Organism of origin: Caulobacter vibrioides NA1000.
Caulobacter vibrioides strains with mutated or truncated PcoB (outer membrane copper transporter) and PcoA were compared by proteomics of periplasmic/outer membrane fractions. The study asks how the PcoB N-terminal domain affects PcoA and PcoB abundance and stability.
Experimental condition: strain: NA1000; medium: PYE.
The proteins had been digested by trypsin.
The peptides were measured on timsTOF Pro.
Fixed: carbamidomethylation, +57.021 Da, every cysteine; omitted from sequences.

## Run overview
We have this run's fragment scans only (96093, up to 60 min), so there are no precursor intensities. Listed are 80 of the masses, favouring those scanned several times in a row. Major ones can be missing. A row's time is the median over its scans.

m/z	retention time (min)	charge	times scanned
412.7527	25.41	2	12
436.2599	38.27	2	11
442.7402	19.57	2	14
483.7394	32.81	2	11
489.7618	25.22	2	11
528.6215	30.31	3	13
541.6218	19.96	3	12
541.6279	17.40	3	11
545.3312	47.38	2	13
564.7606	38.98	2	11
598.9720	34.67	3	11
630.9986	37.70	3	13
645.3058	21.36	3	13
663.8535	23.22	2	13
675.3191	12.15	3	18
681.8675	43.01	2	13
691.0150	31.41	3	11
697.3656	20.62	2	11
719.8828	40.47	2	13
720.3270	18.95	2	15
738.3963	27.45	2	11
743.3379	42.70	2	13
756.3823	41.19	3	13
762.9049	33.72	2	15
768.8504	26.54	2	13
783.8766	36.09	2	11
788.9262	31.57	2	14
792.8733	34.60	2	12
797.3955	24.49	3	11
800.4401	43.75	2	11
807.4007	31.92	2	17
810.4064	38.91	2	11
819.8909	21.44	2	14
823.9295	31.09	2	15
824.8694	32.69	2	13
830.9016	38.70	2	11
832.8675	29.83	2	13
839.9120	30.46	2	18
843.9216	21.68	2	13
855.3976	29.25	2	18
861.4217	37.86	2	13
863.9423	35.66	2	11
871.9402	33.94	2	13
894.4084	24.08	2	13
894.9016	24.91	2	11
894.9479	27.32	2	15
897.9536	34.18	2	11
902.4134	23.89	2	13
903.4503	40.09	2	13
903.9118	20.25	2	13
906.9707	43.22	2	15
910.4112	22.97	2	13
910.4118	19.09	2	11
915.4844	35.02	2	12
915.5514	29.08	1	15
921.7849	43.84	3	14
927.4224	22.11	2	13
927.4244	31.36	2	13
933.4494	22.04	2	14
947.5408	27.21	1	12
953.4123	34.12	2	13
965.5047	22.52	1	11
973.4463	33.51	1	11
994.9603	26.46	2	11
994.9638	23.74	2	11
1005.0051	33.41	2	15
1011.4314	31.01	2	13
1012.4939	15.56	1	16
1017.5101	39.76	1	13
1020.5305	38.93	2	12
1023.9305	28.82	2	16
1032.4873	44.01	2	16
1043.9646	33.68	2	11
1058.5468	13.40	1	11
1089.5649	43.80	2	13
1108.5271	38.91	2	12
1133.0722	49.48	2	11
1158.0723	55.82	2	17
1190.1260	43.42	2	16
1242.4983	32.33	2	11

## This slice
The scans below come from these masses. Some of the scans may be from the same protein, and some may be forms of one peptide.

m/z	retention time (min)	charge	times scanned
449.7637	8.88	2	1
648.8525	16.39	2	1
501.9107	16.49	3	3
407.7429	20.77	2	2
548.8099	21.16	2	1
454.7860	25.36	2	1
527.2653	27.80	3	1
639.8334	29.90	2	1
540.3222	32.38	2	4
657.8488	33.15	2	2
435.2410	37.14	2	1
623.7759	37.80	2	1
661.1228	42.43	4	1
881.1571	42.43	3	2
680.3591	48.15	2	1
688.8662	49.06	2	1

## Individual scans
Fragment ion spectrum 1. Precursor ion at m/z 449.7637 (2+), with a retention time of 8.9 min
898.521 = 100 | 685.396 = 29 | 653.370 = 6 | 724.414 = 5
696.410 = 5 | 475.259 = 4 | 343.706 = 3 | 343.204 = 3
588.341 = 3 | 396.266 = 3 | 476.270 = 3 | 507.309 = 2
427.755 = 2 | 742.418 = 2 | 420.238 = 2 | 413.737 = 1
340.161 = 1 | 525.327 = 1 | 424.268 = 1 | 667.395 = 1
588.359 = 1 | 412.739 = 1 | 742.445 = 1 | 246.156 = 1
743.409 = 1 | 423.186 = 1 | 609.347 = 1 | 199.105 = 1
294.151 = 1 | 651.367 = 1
Possible sequences: {"GRPLTQAR": "near certain"}
Protein: tRNA (guanine-N(1)-)-methyltransferase (trmD, Q9ABM9)
Peak assignments:
* 898.521 = precursor
* 685.396 = y6
* 653.370 = b6
* 724.414 = b7
* 696.410 = a7
* 475.259 = y4
* 343.204 = y6^2
* 588.341 = y5
* 507.309 = b5-18
* 424.268 = b4
* 667.395 = y6-18
* 412.739 = y7-17^2
* 246.156 = y2
* 294.151 = b3-17

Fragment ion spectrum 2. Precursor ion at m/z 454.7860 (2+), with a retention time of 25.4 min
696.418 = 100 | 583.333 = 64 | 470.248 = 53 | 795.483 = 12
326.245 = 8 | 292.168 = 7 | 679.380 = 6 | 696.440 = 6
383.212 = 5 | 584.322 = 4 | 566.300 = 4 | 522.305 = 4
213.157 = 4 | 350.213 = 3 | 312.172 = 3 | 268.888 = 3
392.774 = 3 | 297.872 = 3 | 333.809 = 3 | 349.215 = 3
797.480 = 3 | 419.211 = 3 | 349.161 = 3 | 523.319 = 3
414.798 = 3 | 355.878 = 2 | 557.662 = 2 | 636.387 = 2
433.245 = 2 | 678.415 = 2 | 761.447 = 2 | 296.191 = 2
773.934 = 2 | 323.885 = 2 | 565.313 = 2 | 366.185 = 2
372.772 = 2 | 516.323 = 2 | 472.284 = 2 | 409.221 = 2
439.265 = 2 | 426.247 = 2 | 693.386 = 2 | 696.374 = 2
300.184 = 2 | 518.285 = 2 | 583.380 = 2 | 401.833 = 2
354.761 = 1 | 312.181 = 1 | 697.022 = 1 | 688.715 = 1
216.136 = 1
Possible sequences: {"LVLLSAHR": "near certain"}
Protein: DNA-directed RNA polymerase subunit omega (rpoZ, B8H618)
Peak assignments:
* 696.418 = y6
* 583.333 = y5
* 470.248 = y4
* 795.483 = y7
* 326.245 = b3
* 292.168 = y5^2
* 679.380 = y6-17
* 383.212 = y3
* 566.300 = y5-17
* 213.157 = b2
* 678.415 = y6-18
* 565.313 = y5-18
* 366.185 = y3-17
* 409.221 = LSAH internal
* 312.181 = y2

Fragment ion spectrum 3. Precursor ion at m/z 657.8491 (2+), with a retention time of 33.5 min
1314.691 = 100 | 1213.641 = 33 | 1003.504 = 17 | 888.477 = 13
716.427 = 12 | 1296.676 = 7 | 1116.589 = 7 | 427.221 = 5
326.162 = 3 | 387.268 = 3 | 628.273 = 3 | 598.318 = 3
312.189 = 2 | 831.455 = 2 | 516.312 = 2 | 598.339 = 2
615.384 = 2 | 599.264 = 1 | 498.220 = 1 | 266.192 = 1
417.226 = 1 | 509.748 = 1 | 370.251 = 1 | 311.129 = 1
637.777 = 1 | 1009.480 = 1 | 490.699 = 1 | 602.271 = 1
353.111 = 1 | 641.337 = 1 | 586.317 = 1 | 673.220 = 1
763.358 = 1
Possible sequences: {"TPIDGDTVEVLR": "near certain"}
Protein: DUF1697 domain-containing protein (CCNA_02193, A0A0H3C982)
Peak assignments:
* 1314.691 = precursor
* 1213.641 = y11
* 1003.504 = y9
* 888.477 = y8
* 716.427 = y6
* 1116.589 = y10
* 427.221 = b4
* 387.268 = y3
* 598.318 = y11-18^2
* 312.189 = b3
* 831.455 = y7
* 516.312 = y4
* 615.384 = y5
* 599.264 = b6
* 498.220 = PIDGD internal
* 1009.480 = b10-18

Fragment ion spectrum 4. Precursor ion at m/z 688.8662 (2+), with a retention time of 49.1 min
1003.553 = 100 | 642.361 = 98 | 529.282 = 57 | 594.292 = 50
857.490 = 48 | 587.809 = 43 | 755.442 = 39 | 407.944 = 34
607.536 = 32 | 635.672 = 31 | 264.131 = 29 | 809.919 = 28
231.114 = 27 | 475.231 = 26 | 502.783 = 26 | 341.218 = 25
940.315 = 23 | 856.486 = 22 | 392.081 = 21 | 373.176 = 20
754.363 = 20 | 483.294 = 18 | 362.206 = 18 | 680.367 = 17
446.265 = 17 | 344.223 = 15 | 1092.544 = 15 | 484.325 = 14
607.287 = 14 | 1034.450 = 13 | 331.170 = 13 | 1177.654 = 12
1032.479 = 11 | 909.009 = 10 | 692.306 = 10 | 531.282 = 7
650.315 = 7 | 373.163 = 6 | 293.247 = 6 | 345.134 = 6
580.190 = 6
Possible sequences: {"ELMFTILRPGEA": "near certain"}
Protein: Acetyltransferase (CCNA_02731, A0A0H3CCY3)
Peak assignments:
* 1003.553 = y9
* 642.361 = y6
* 529.282 = y5
* 755.442 = y7
* 502.783 = b8^2
* 856.486 = y8
* 373.176 = y4
* 362.206 = FTI internal
* 484.325 = TILR internal

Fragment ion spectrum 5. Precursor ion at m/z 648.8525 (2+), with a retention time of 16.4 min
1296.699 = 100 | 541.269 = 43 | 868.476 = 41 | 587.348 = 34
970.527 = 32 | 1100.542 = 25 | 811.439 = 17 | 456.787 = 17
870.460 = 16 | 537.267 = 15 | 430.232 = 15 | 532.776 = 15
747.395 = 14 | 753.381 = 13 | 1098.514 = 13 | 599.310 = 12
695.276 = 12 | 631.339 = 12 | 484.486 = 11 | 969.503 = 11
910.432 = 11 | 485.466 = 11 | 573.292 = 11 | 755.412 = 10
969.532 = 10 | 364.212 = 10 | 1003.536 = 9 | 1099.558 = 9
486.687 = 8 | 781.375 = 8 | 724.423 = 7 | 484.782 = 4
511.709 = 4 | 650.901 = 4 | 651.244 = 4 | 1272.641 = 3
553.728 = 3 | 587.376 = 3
Possible sequences: {"VVETGSHAELVR": "near certain"}
Protein: Phospholipid-lipopolysaccharide ABC transporter (CCNA_00307, A0A0H3C504)
Peak assignments:
* 541.269 = y10-17^2
* 868.476 = y8
* 587.348 = y5
* 811.439 = y7
* 753.381 = a8
* 599.310 = y11^2
* 969.503 = y9
* 910.432 = b9
* 573.292 = b6
* 781.375 = b8
* 724.423 = y6

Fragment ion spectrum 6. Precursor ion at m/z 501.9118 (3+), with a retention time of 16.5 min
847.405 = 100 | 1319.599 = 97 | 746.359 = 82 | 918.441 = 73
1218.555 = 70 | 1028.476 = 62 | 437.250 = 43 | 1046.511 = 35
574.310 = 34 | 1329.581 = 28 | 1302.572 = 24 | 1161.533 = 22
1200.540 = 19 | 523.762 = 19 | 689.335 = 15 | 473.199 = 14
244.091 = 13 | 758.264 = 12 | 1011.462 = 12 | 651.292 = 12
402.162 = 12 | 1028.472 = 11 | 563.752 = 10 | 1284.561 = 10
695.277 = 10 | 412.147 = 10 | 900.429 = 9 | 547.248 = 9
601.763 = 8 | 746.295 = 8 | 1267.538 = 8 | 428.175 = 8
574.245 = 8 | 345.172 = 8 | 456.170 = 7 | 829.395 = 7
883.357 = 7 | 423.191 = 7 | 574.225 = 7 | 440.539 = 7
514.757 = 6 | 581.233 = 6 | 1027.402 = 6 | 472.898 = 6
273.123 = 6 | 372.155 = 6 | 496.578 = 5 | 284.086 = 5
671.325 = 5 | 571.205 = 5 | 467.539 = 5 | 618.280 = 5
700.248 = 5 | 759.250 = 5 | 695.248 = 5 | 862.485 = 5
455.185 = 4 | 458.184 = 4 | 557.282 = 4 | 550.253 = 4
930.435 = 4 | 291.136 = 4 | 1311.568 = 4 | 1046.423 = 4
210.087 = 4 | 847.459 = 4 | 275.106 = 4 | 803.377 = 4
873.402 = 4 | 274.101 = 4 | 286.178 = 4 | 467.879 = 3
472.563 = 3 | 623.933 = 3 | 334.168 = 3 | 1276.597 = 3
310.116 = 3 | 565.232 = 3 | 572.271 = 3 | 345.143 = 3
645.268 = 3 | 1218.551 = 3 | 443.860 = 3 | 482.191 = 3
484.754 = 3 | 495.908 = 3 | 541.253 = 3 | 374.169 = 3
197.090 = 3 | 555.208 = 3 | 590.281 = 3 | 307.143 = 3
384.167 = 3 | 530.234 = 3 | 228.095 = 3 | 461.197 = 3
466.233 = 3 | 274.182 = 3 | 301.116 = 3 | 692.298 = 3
Possible sequences: {"ALTGDQATGDHYVR": "near certain"}
Protein: Anti-anti sigma factor/receiver protein PhyR (phyR, A0A0H3CBZ6)
Peak assignments:
* 847.405 = y7
* 1319.599 = y12
* 746.359 = y6
* 918.441 = y8
* 1028.476 = y9-18
* 437.250 = y3
* 1046.511 = y9
* 574.310 = y4
* 1302.572 = y12-17
* 1161.533 = y10
* 1200.540 = y11-18
* 523.762 = y9^2
* 689.335 = y5
* 244.091 = DQ internal
* 651.292 = y12-18^2
* 402.162 = TGDQ internal
* 900.429 = y8-18
* 345.172 = y5^2
* 829.395 = y7-18
* 440.539 = y12^3
* 514.757 = y9-18^2
* 372.155 = GDQA internal
* 671.325 = y5-18
* 557.282 = y4-17
* 930.435 = b10
* 286.178 = b3
* 310.116 = GDH internal
* 572.271 = y10-18^2
* 345.143 = ATGD internal
* 1218.551 = y11
* 495.908 = precursor-18^3
* 274.182 = y2
* 301.116 = GDQ internal

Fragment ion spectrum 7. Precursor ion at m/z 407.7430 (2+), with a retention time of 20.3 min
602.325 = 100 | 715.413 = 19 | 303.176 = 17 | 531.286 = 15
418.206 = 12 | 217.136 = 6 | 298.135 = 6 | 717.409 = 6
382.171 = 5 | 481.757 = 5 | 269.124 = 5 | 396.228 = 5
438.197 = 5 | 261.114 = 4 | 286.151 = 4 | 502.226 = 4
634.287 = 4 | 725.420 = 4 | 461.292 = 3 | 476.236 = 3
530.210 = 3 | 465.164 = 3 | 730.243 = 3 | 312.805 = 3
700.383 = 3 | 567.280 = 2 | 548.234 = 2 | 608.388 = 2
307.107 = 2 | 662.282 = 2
Possible sequences: {"VLAIDQR": "near certain"}
Protein: Alpha/beta hydrolase superfamily protein (CCNA_00360, A0A0H3C6M5)
Peak assignments:
* 602.325 = y5
* 715.413 = y6
* 303.176 = y2
* 531.286 = y4
* 418.206 = y3
* 286.151 = y2-17

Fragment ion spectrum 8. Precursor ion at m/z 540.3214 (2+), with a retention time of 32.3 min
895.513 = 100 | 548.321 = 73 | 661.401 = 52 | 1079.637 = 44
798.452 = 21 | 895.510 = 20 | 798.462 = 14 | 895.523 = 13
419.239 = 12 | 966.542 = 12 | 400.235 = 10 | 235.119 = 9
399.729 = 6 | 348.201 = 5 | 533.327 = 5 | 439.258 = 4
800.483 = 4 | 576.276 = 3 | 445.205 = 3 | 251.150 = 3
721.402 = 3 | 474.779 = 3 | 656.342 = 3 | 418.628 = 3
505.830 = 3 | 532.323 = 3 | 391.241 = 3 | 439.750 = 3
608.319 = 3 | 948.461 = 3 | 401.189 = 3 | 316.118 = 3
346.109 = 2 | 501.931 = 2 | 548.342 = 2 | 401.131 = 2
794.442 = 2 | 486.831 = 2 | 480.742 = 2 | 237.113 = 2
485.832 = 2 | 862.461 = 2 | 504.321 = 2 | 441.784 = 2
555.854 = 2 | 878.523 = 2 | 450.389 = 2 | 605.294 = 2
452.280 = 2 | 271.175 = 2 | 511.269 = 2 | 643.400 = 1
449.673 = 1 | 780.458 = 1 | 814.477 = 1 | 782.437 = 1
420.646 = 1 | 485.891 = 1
Possible sequences: {"LAPHLPYIR": "near certain"}
Protein: Anti-anti sigma factor/receiver protein PhyR (phyR, A0A0H3CBZ6)
Peak assignments:
* 895.513 = y7
* 548.321 = y4
* 661.401 = y5
* 1079.637 = precursor
* 798.462 = y6
* 419.239 = b4
* 966.542 = y8
* 235.119 = PH internal
* 399.729 = y6^2
* 348.201 = PHL internal
* 251.150 = HL internal
* 721.402 = PHLPYI internal
* 532.323 = b5
* 391.241 = a4
* 439.750 = y7-17^2
* 608.319 = PHLPY internal
* 271.175 = y2-17
* 511.269 = HLPY internal

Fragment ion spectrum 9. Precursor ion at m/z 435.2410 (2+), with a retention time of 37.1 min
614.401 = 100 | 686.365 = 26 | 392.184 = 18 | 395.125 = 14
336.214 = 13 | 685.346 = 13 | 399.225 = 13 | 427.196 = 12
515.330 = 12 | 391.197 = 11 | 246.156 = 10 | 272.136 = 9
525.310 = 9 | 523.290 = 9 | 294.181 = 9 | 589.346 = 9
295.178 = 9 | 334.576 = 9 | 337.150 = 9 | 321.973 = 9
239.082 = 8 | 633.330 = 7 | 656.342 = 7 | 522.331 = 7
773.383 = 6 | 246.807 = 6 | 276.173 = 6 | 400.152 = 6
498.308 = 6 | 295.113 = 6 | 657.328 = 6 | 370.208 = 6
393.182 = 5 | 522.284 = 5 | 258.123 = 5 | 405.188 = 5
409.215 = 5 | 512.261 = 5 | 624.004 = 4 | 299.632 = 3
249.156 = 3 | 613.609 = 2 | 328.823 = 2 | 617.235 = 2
Possible sequences: {"ALYIDFK": "very likely"}
Protein: DUF1697 domain-containing protein (CCNA_02193, A0A0H3C982)
Peak assignments:
* 392.184 = y3-17
* 685.346 = y5
* 391.197 = y3-18
* 294.181 = y2
* 276.173 = y2-18
* 522.284 = y4
* 409.215 = y3

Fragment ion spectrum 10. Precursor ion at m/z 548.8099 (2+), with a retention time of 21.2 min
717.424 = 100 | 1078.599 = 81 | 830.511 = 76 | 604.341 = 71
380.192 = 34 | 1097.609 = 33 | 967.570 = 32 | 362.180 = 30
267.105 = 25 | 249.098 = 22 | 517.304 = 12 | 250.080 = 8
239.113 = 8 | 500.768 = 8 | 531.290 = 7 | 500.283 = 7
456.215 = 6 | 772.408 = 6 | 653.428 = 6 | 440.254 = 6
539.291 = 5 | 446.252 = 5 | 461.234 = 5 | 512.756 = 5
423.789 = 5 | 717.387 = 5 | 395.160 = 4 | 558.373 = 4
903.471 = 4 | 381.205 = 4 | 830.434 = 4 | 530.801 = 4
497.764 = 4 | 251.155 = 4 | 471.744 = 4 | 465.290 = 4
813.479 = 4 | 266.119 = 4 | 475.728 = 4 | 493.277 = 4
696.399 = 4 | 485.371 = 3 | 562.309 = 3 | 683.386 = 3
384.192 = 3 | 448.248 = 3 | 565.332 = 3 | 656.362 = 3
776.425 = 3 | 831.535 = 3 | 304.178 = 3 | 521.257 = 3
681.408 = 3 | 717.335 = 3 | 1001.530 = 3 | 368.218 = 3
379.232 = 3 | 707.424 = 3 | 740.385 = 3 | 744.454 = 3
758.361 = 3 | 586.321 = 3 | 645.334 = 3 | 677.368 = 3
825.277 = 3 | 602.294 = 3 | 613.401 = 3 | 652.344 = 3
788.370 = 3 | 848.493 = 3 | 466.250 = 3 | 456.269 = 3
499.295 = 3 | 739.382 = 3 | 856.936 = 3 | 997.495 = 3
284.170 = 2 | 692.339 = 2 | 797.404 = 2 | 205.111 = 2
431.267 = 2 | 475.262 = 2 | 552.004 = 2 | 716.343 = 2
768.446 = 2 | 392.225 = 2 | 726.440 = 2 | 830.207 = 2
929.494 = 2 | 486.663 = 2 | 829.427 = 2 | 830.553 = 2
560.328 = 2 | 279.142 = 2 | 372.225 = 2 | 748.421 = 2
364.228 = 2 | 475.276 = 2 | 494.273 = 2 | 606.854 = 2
Possible sequences: {"EHLISTLQR": "near certain"}
Protein: DNA-directed RNA polymerase subunit omega (rpoZ, B8H618)
Peak assignments:
* 717.424 = y6
* 830.511 = y7
* 604.341 = y5
* 380.192 = b3
* 967.570 = y8
* 362.180 = b3-18
* 267.105 = b2
* 249.098 = b2-18
* 517.304 = y4
* 239.113 = a2
* 500.283 = y4-17
* 813.479 = y7-17
* 493.277 = b4
* 776.425 = b7-18
* 499.295 = y4-18
* 475.262 = b4-18
* 475.276 = y8-18^2

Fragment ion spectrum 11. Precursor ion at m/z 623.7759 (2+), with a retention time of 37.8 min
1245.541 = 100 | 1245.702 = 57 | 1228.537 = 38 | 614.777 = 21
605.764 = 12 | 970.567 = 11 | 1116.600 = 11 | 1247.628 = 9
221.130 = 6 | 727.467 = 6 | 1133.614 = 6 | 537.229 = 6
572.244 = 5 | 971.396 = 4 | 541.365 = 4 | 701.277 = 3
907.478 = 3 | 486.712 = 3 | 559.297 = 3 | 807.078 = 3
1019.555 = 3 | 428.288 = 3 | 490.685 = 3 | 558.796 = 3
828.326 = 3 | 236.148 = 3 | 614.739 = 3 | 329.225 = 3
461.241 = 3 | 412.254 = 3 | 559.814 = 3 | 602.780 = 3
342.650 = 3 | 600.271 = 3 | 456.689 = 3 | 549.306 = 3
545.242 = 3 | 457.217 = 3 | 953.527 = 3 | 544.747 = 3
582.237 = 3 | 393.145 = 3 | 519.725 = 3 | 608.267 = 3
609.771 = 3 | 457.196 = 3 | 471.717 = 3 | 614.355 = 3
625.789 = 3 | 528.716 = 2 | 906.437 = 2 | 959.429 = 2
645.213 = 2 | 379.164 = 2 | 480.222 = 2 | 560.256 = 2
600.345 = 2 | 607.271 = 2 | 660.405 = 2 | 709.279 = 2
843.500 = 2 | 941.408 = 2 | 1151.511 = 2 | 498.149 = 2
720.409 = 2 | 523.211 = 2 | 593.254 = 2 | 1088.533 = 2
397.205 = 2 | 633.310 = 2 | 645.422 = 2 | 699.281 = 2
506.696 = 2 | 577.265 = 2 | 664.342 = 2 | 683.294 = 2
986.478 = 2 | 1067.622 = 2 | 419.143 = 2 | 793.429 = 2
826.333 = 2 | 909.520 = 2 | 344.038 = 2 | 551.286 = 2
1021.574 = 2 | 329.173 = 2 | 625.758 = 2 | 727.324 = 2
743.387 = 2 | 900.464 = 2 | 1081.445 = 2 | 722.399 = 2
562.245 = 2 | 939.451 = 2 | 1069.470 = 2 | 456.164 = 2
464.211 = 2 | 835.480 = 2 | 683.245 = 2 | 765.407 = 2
Possible sequences: none found

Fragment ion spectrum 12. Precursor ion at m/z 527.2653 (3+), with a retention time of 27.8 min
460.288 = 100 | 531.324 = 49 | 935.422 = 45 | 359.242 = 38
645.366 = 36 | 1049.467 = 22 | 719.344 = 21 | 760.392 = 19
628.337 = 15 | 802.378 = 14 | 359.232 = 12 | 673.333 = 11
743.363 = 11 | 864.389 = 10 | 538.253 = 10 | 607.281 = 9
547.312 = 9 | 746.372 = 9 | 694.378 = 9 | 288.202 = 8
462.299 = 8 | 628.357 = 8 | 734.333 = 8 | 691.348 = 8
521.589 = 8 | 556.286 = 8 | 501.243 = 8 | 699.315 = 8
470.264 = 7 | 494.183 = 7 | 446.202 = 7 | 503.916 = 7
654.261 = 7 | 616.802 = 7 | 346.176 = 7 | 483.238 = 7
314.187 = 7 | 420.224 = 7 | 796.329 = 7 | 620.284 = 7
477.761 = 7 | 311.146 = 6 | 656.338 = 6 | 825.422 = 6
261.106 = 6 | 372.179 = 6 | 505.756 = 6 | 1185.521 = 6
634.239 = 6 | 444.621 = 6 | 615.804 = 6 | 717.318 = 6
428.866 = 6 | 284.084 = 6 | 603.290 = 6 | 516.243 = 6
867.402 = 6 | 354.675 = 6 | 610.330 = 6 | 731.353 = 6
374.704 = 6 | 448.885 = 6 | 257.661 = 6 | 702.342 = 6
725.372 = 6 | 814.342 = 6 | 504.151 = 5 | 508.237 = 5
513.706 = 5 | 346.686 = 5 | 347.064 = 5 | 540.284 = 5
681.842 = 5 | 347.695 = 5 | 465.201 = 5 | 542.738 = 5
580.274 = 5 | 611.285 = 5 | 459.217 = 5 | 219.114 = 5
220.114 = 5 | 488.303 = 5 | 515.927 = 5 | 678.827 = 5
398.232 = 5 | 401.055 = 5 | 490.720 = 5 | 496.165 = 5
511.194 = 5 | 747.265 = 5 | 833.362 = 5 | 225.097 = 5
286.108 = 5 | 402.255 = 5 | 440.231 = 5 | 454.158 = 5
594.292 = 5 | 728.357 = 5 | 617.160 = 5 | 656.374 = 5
Possible sequences: {"AFLHSYTDNATAIR": "near certain"}
Protein: Acetyltransferase (CCNA_02731, A0A0H3CCY3)
Peak assignments:
* 460.288 = y4
* 531.324 = y5
* 935.422 = b8
* 359.242 = y3
* 645.366 = y6
* 1049.467 = b9
* 719.344 = b6
* 760.392 = y7
* 628.337 = y6-17
* 802.378 = b7-18
* 743.363 = y7-17
* 746.372 = y13-17^2
* 288.202 = y2
* 521.589 = precursor-17^3
* 556.286 = b5
* 501.243 = LHSY internal
* 494.183 = YTDN internal
* 314.187 = b3-18
* 615.804 = y11-18^2
* 611.285 = b11^2
* 459.217 = b8-18^2
* 219.114 = b2
* 225.097 = HS internal

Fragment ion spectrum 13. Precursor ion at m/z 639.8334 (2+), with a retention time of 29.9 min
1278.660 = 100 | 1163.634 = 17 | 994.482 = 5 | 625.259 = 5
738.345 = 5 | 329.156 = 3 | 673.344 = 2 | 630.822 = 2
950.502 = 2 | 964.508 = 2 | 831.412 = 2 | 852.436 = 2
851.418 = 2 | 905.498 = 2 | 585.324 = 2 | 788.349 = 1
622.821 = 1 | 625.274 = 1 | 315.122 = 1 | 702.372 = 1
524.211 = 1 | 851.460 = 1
Possible sequences: {"DGRPLLYMSAR": "toss-up"}
Protein: tRNA (guanine-N(1)-)-methyltransferase (trmD, Q9ABM9), if the peptide is right
Peak assignments:
* 1278.660 = precursor
* 1163.634 = y10
* 329.156 = b3
* 630.822 = precursor-18^2
* 950.502 = y8

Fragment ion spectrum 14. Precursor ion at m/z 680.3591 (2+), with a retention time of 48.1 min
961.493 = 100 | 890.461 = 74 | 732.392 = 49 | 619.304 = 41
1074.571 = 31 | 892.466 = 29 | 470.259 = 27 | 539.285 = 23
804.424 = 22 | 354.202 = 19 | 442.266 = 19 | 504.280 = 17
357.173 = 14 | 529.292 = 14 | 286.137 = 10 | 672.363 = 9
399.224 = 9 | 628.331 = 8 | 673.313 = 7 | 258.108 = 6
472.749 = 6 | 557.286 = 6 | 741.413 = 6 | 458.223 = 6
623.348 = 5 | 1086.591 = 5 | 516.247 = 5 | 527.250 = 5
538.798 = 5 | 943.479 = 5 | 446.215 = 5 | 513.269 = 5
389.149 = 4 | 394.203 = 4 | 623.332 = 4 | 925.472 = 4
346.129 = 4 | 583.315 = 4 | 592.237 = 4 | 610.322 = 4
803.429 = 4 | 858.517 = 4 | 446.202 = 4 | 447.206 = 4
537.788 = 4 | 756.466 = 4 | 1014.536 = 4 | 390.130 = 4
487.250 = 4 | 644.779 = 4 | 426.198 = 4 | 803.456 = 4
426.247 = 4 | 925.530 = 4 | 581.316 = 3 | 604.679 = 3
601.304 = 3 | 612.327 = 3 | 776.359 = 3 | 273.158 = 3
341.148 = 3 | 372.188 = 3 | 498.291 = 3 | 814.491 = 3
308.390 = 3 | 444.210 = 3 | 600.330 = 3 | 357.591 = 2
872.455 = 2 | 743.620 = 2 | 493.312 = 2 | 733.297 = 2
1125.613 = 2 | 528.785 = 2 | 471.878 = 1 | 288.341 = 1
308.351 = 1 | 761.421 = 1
Possible sequences: {"ADVIASALDSLER": "near certain"}
Protein: tRNA (guanine-N(1)-)-methyltransferase (trmD, Q9ABM9)
Peak assignments:
* 961.493 = y9
* 890.461 = y8
* 732.392 = y6
* 619.304 = y5
* 1074.571 = y10
* 470.259 = b5
* 539.285 = b6-18
* 442.266 = a5
* 504.280 = y4
* 286.137 = b3
* 399.224 = b4
* 628.331 = b7
* 557.286 = b6
* 741.413 = b8
* 943.479 = b10
* 925.472 = b10-18
* 610.322 = b7-18
* 803.429 = y7
* 537.788 = y10^2
* 487.250 = y4-17
* 601.304 = y5-18
* 872.455 = y8-18
* 528.785 = y10-18^2

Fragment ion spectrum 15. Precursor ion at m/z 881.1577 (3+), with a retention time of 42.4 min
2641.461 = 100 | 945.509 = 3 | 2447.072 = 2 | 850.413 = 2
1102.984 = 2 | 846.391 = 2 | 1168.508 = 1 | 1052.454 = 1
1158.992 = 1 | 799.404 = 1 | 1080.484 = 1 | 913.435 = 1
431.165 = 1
Possible sequences: {"LLTGERPEPTFLITKPFQPETVK": "toss-up"}
Protein: Anti-anti sigma factor/receiver protein PhyR (phyR, A0A0H3CBZ6), if the peptide is right
Peak assignments:
* 2641.461 = precursor
* 945.509 = y8

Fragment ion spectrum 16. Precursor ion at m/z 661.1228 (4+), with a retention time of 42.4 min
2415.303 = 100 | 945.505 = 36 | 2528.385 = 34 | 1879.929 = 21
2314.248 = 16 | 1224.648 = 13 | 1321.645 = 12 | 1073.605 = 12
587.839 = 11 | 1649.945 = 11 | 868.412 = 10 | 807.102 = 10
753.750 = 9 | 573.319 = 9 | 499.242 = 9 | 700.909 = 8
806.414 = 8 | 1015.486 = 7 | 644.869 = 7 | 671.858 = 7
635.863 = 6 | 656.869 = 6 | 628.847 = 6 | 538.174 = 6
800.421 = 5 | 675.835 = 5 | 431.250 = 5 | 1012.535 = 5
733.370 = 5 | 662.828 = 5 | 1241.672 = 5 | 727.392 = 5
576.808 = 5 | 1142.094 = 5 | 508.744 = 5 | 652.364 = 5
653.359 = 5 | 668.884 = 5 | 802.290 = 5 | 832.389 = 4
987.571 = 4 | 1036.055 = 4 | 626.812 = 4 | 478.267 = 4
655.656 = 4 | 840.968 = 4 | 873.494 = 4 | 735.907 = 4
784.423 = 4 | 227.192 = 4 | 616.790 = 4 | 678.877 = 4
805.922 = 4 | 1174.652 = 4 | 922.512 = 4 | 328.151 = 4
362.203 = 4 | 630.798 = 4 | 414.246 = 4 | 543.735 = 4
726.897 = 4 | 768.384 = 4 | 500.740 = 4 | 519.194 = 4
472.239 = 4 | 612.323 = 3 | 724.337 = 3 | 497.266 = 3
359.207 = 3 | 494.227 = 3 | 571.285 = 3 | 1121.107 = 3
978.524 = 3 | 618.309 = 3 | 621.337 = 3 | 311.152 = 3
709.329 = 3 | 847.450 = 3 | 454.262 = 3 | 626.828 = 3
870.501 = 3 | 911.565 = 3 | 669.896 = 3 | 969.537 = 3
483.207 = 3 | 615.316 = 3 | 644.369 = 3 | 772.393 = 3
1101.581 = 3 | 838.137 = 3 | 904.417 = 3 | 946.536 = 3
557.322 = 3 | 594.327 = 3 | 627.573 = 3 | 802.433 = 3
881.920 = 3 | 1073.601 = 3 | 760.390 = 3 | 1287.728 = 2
Possible sequences: {"LLTGERPEPTFLITKPFQPETVK": "near certain"}
Protein: Anti-anti sigma factor/receiver protein PhyR (phyR, A0A0H3CBZ6)
Peak assignments:
* 2415.303 = y21
* 945.505 = y8
* 2528.385 = y22
* 2314.248 = y20
* 1224.648 = b11-17
* 573.319 = y5
* 700.909 = y12^2
* 635.863 = y11-17^2
* 656.869 = precursor-17^4
* 1241.672 = b11
* 653.359 = b6-17
* 873.494 = y15^2
* 1174.652 = y10
* 328.151 = EPT internal
* 612.323 = b11-18^2
* 497.266 = b9^2
* 621.337 = b11^2
* 644.369 = y11^2
* 1073.601 = y9
* 1287.728 = y11

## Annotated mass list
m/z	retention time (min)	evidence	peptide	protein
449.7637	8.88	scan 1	GRPLTQAR	trmD
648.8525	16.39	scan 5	VVETGSHAELVR	Phospholipid-lipopolysaccharide ABC transporter (A0A0H3C504)
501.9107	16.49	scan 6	ALTGDQATGDHYVR	phyR
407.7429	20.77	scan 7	VLAIDQR	Alpha/beta hydrolase superfamily protein (A0A0H3C6M5)
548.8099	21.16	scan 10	EHLISTLQR	rpoZ
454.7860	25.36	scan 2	LVLLSAHR	rpoZ
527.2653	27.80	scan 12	AFLHSYTDNATAIR	Acetyltransferase (A0A0H3CCY3)
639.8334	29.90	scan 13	DGRPLLYMSAR (uncertain)	trmD, if the peptide is right
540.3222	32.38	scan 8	LAPHLPYIR	phyR
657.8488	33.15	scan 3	TPIDGDTVEVLR	DUF1697 domain-containing protein (A0A0H3C982)
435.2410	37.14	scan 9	ALYIDFK	DUF1697 domain-containing protein (A0A0H3C982)
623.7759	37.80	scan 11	unknown	-
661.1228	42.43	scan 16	LLTGERPEPTFLITKPFQPETVK	phyR
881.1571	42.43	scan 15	LLTGERPEPTFLITKPFQPETVK (uncertain)	phyR, if the peptide is right
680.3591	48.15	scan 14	ADVIASALDSLER	trmD
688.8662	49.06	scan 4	ELMFTILRPGEA	Acetyltransferase (A0A0H3CCY3)

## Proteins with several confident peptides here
- Scans 1 and 14: 2 peptides of tRNA (guanine-N(1)-)-methyltransferase (trmD, Q9ABM9). These scans cover residues 67-79 and 91-98 of its 245 residues. Scan 13 may belong here too.
- Scans 2 and 10: 2 peptides of DNA-directed RNA polymerase subunit omega (rpoZ, B8H618). These scans cover residues 19-26 and 65-73 of its 119 residues.
- Scans 3 and 9: 2 peptides of DUF1697 domain-containing protein (CCNA_02193, A0A0H3C982). These scans cover residues 107-118 and 133-139 of its 177 residues.
- Scans 4 and 12: 2 peptides of Acetyltransferase (CCNA_02731, A0A0H3CCY3). These scans cover residues 193-206 and 218-229 of its 229 residues.
- Scans 6, 8 and 16: 3 peptides of Anti-anti sigma factor/receiver protein PhyR (phyR, A0A0H3CBZ6). These scans cover residues 7-15, 20-33 and 226-248 of its 266 residues. Scan 15 may belong here too.